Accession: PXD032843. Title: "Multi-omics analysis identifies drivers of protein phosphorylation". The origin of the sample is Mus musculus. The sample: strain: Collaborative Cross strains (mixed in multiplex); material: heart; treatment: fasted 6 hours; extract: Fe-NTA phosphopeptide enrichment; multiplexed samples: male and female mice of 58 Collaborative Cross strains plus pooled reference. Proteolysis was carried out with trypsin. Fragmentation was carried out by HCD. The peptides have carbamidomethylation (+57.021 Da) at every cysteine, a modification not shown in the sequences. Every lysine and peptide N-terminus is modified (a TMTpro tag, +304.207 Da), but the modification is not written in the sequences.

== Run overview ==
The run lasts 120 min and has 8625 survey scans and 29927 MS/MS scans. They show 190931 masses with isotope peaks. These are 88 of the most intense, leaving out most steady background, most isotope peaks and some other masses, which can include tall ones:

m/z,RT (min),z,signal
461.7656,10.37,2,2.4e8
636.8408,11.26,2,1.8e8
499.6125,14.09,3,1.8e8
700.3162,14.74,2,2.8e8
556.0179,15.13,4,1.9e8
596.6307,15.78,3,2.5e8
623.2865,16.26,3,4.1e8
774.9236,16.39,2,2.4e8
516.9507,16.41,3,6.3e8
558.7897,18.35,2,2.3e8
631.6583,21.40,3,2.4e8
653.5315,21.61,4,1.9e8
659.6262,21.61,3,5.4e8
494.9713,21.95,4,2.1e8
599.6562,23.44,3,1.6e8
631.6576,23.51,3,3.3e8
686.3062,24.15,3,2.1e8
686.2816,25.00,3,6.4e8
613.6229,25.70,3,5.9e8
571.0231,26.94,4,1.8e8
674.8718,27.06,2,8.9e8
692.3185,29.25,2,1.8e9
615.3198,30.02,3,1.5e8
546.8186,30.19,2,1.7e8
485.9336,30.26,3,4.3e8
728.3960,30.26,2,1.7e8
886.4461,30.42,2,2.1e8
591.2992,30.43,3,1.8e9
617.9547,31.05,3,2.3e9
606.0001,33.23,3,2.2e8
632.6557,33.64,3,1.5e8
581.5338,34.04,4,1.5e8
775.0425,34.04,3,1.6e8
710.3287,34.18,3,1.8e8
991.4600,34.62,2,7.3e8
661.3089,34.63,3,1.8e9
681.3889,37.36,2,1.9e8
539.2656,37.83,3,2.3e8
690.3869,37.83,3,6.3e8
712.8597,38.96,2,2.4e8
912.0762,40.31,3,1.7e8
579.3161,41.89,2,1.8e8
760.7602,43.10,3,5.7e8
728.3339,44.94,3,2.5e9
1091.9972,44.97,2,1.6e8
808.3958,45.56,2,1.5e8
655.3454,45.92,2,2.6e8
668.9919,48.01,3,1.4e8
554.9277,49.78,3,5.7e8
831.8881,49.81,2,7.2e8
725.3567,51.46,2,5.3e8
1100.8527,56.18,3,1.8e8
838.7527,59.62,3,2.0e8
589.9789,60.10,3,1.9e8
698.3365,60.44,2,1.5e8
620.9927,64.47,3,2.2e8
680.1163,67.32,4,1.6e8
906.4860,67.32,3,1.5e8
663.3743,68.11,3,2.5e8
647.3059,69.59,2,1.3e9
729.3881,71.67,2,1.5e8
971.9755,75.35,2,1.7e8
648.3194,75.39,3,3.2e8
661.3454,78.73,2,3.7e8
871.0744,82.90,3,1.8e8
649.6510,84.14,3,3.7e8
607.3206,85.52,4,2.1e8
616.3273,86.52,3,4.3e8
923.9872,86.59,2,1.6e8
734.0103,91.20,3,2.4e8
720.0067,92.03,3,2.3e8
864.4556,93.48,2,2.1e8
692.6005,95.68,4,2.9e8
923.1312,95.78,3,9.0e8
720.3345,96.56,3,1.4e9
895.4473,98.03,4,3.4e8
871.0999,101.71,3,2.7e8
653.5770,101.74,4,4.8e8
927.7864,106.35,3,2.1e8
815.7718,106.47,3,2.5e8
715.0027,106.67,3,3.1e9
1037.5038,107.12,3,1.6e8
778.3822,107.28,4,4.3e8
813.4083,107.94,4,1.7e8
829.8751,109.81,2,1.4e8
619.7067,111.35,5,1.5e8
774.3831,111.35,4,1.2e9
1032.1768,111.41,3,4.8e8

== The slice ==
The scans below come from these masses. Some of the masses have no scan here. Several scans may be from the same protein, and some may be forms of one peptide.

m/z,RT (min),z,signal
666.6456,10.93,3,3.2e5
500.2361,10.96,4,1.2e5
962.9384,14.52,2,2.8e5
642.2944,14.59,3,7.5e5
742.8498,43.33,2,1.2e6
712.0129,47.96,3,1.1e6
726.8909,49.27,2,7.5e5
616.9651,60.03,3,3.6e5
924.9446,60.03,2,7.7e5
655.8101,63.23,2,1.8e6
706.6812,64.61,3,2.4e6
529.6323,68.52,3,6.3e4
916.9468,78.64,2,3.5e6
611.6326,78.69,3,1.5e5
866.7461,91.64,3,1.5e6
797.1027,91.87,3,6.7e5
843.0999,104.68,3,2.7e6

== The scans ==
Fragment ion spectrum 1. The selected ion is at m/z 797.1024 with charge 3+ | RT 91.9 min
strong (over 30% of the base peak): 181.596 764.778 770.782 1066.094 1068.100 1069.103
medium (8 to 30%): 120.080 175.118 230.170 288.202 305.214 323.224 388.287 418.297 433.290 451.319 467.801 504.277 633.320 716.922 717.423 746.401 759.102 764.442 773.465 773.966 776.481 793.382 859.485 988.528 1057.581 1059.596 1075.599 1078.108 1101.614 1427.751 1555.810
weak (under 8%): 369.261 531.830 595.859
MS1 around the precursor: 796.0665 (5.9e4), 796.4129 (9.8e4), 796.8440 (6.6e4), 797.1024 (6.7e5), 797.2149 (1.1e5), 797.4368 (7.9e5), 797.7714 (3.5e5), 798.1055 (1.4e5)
Peptide: KQS(ph)QQLELLESELR
Confidence in the match: 0.99
Other possibilities: n/a
Fragment matches:
ion	m/z
y1	175.118
y2	288.202
y4	504.277
y5	633.320
y6	746.401
y7	859.485
y8	988.528
y9	1101.614
b1²⁺	369.261
b2²⁺	433.290
b3-H3PO4²⁺	467.801
b4-H3PO4²⁺	531.830
b5-H3PO4²⁺	595.859
b7-H3PO4²⁺	716.922
b8-H3PO4²⁺	773.465
precursor-H3PO4³⁺	764.442
cleaved tag	305.214
b7-H3PO4²⁺ iso1	717.423
b8-H3PO4²⁺ iso1	773.966

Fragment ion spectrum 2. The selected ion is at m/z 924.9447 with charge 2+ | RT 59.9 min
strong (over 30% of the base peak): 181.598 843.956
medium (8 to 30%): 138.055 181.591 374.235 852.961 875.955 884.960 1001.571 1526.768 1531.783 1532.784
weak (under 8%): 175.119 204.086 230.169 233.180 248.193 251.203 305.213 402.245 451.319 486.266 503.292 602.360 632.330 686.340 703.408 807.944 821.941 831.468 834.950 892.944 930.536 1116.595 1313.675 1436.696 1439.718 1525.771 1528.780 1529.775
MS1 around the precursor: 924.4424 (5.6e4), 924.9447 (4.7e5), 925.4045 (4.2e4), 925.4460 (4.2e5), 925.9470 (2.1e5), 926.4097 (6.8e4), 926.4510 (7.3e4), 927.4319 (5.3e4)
Peptide: S(ph)GGM(ox)DAVQTVTGGLR
Confidence in the match: 0.99
Other possibilities: n/a
Fragment matches:
ion	m/z
y1	175.119
y4	402.245
y5	503.292
y6	602.360
y7	703.408
y8	831.468
y9	930.536
y10	1001.571
y11	1116.595
y5-NH3	486.266
y14-CH4SO	1313.675
precursor-H3PO4²⁺	875.955
precursor-CH4SO²⁺	892.944
cleaved tag	305.213

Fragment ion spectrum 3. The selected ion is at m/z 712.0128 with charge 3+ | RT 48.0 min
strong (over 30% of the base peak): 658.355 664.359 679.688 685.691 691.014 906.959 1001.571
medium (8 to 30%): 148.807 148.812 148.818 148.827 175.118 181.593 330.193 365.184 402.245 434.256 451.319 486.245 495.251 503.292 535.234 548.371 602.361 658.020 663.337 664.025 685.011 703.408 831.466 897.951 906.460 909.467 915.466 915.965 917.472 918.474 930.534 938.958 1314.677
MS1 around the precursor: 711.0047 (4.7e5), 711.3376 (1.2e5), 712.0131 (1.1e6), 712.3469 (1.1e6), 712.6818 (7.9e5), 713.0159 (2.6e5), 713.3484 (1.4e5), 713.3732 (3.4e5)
Against scan 2, this peptide measures about 285.14 Da heavier. The peaks in common include scan 2's y1, y4, y5, y6, y7, y8, y9 and y10.
Peptide: ERS(ph)GGM(ox)DAVQTVTGGLR
Confidence in the match: 0.99
Other possibilities: n/a
Fragment matches:
ion	m/z
y1	175.118
y4	402.245
y5	503.292
y6	602.361
y7	703.408
y8	831.466
y9	930.534
y10	1001.571
b1	434.256
b3-H3PO4²⁺	330.193

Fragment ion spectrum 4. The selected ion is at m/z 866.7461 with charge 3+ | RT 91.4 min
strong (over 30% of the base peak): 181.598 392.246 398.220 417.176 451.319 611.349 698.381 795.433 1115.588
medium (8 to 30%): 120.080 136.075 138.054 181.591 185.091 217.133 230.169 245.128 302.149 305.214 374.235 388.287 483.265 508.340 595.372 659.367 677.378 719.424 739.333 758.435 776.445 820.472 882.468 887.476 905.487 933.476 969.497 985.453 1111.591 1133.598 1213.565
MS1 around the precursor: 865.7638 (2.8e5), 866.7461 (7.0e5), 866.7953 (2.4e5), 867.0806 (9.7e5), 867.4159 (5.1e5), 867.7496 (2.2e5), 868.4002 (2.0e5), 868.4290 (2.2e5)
Peptide: SPS(ph)TVELDPFGDSSPSCK
Confidence in the match: 0.55
Other possibilities: SPST(ph)VELDPFGDSSPSCK (prob. 0.25); S(ph)PSTVELDPFGDSSPSCK (prob. 0.10)
Fragment matches (top candidate):
ion	m/z
y1	451.319
y2	611.349
y3	698.381
y4	795.433
y4²⁺	398.220
y5	882.468
y6	969.497
b1	392.246
b6	985.453
b8	1213.565
b4-H3PO4	659.367
b4-H2O	739.333
b5-H3PO4	758.435
b6-H3PO4	887.476
b8-H3PO4	1115.588
SP internal	185.091
PF-CO internal	217.133
PF internal	245.128
PFG internal	302.149
DPFG internal	417.176
Imm-F	120.080
cleaved tag	305.214

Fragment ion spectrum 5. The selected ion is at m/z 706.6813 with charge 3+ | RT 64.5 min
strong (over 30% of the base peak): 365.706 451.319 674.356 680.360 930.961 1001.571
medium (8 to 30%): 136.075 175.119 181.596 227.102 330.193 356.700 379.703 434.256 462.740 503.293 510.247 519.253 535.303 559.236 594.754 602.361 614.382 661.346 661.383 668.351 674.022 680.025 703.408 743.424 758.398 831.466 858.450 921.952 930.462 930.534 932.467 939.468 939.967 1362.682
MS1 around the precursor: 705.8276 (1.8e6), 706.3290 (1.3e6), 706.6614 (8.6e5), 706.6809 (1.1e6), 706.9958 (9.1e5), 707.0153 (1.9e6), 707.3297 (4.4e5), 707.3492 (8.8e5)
Against scan 3, this peptide measures about 15.99 Da lighter. The peaks in common include scan 3's b1, y1, y5, y6, y7, y8, y9 and y10.
Peptide: ERS(ph)GGMDAVQTVTGGLR
Confidence in the match: 0.99
Other possibilities: n/a
Fragment matches:
ion	m/z
y1	175.119
y5	503.293
y6	602.361
y7	703.408
y8	831.466
y9	930.534
y10	1001.571
b1	434.256
b7²⁺	559.236
b8²⁺	594.754
b3-H3PO4²⁺	330.193
b7-H3PO4²⁺	510.247
precursor-H3PO4³⁺	674.022

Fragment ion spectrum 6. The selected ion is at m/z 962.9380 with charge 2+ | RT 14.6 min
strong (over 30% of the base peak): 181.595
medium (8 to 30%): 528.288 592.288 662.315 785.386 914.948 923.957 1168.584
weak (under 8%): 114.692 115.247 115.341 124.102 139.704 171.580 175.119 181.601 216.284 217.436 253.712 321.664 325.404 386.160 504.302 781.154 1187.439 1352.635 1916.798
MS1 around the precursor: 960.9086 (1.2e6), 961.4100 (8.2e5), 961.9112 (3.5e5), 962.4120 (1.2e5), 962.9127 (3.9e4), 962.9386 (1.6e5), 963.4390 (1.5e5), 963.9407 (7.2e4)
Peptide: GDDS(ph)PVANGAEPAGQR
Confidence in the match: 0.90
Other possibilities: n/a
Fragment matches:
ion	m/z
y1	175.119
y5	528.288
y8	785.386
b3	592.288

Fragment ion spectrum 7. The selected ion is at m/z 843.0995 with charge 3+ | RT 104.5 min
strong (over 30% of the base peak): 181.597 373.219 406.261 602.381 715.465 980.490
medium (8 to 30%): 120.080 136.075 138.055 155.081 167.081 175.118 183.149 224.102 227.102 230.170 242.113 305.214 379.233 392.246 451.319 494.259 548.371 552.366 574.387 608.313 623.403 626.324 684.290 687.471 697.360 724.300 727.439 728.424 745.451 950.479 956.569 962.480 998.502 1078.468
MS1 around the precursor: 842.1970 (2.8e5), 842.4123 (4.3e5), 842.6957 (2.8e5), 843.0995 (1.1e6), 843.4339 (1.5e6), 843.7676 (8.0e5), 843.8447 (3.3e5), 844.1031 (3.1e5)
Peptide: TPVLPSGPPIADPWAPSS(ph)PTR
Confidence in the match: 0.80
Other possibilities: TPVLPSGPPIADPWAPS(ph)SPTR (prob. 0.10)
Fragment matches (top candidate):
ion	m/z
y1	175.118
y3	373.219
y6	724.300
y9	1078.468
b1	406.261
b3	602.381
b4	715.465
b7	956.569
y6-H3PO4	626.324
y7-H3PO4	697.360
y9-H3PO4	980.490
a3	574.387
a4	687.471
GP internal	155.081
PSG-H2O internal	224.102
PSG internal	242.113
PPIA internal	379.233
PPIAD internal	494.259
cleaved tag	305.214

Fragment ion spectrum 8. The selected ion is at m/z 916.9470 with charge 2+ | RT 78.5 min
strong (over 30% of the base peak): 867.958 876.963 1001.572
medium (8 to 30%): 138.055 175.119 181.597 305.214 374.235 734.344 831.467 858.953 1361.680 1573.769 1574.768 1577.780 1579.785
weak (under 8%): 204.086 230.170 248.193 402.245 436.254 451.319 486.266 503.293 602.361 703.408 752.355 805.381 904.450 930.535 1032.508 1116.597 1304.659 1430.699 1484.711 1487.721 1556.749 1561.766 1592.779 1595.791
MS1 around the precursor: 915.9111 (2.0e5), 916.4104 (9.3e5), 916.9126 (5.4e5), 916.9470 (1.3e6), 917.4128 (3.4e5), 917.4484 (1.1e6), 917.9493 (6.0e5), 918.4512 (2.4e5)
Against scan 2, the neutral mass is about 16.00 Da lighter. The peaks in common include scan 2's y4, y5, y6, y7, y8, y9, y10 and y11.
Peptide: S(ph)GGMDAVQTVTGGLR
Confidence in the match: 0.99
Other possibilities: n/a
Fragment matches:
ion	m/z
y1	175.119
y4	402.245
y5	503.293
y6	602.361
y7	703.408
y8	831.467
y9	930.535
y10	1001.572
y11	1116.597
y13	1304.659
y14	1361.680
y5-NH3	486.266
b5-H3PO4	734.344
b6-H3PO4	805.381
b7-H3PO4	904.450
b8-H3PO4	1032.508
precursor-H3PO4²⁺	867.958
cleaved tag	305.214

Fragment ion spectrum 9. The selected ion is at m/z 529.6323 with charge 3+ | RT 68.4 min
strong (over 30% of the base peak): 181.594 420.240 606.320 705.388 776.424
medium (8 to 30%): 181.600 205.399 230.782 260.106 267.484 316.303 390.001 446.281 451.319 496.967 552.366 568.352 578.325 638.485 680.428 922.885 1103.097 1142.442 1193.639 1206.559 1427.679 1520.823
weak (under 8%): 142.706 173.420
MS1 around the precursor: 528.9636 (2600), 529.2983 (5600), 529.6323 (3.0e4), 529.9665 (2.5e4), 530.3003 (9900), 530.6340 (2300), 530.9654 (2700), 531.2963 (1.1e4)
Peptide: DWVAMQTK
Confidence in the match: 0.99
Other possibilities: n/a
Fragment matches:
ion	m/z
y1	451.319
y2	552.366
y3	680.428
b1	420.240
b2	606.320
b3	705.388
b4	776.424
a2	578.325
MQ internal	260.106

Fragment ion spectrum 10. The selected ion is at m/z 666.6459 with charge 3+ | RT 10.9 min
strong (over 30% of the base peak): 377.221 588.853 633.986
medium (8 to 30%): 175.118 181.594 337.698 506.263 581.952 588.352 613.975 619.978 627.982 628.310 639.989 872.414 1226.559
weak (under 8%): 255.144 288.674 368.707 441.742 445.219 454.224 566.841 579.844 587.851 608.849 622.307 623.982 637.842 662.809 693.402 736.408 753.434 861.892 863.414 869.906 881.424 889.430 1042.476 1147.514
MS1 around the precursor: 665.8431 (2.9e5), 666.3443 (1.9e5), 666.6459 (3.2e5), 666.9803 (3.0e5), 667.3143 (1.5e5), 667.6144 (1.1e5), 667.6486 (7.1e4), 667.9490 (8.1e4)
Peptide: RDES(ph)DEEPPRVER
Confidence in the match: 0.90
Other possibilities: n/a
Fragment matches:
ion	m/z
y1	175.118
y6	753.434
y6²⁺	377.221
y7²⁺	441.742
y8²⁺	506.263
b2²⁺	288.674
y6-NH3	736.408
y6-NH3²⁺	368.707
y11-H3PO4²⁺	662.809
b5-H3PO4	889.430
b5-H3PO4²⁺	445.219
b7-H3PO4	1147.514
b12-H3PO4²⁺	863.414
precursor-H3PO4³⁺	633.986

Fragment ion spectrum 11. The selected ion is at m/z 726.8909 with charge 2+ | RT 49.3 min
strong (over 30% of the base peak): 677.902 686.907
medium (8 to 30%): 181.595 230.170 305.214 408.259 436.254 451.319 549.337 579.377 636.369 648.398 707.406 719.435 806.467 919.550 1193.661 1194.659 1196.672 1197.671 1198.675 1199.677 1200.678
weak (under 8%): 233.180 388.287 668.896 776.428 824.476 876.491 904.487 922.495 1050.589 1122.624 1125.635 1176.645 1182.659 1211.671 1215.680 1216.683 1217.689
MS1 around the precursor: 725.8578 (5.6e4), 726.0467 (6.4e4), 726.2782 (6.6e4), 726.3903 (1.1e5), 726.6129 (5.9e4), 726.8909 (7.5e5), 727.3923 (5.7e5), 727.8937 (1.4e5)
Peptide: MLSAS(ph)QK
Confidence in the match: 0.99
Other possibilities: n/a
Fragment matches:
ion	m/z
y1	451.319
y2	579.377
b1	436.254
b2	549.337
b3	636.369
b4	707.406
y3-H3PO4	648.398
y4-H3PO4	719.435
y5-H3PO4	806.467
y6-H3PO4	919.550
b5-H3PO4	776.428
b6-H3PO4	904.487
a1	408.259
precursor-H3PO4²⁺	677.902
cleaved tag	305.214

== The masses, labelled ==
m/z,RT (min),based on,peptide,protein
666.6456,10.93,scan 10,RDES(ph)DEEPPRVER,RIKEN cDNA 2900026A02 gene (A0A1B0GR85)
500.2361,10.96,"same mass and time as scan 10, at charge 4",RDES(ph)DEEPPRVER,RIKEN cDNA 2900026A02 gene (A0A1B0GR85)
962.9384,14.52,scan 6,GDDS(ph)PVANGAEPAGQR,Epn3
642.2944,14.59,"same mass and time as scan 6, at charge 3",GDDS(ph)PVANGAEPAGQR,Epn3
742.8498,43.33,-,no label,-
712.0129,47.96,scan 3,ERS(ph)GGM(ox)DAVQTVTGGLR,Ehd4
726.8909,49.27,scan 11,MLSAS(ph)QK,Cox4i1
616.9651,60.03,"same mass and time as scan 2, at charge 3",S(ph)GGM(ox)DAVQTVTGGLR,Ehd4
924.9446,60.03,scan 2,S(ph)GGM(ox)DAVQTVTGGLR,Ehd4
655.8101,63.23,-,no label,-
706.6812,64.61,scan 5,ERS(ph)GGMDAVQTVTGGLR,Ehd4
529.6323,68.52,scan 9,DWVAMQTK,Cox4i1
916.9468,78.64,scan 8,S(ph)GGMDAVQTVTGGLR,Ehd4
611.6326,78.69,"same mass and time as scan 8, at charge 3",S(ph)GGMDAVQTVTGGLR,Ehd4
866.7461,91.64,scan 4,SPS(ph)TVELDPFGDSSPSCK (site uncertain),Epn3
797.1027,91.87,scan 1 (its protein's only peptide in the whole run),KQS(ph)QQLELLESELR,Plxnc1 (rests on one peptide)
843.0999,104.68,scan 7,TPVLPSGPPIADPWAPSS(ph)PTR (site uncertain),Epn3

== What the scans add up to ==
- Scans 2, 3, 5 and 8: 2 peptides of EH domain-containing protein 4 (Ehd4, Q9EQP2). These scans cover residues 13-29 of its 541 residues.
- Scans 4, 6 and 7: 3 peptides of Epsin-3 (Epn3, Q91W69). These scans cover residues 254-269, 370-390 and 445-462 of its 636 residues.
- Scans 9 and 11: 2 peptides of Cytochrome c oxidase subunit 4 isoform 1, mitochondrial (Cox4i1, P19783). These scans cover residues 54-60 and 136-143 of its 169 residues.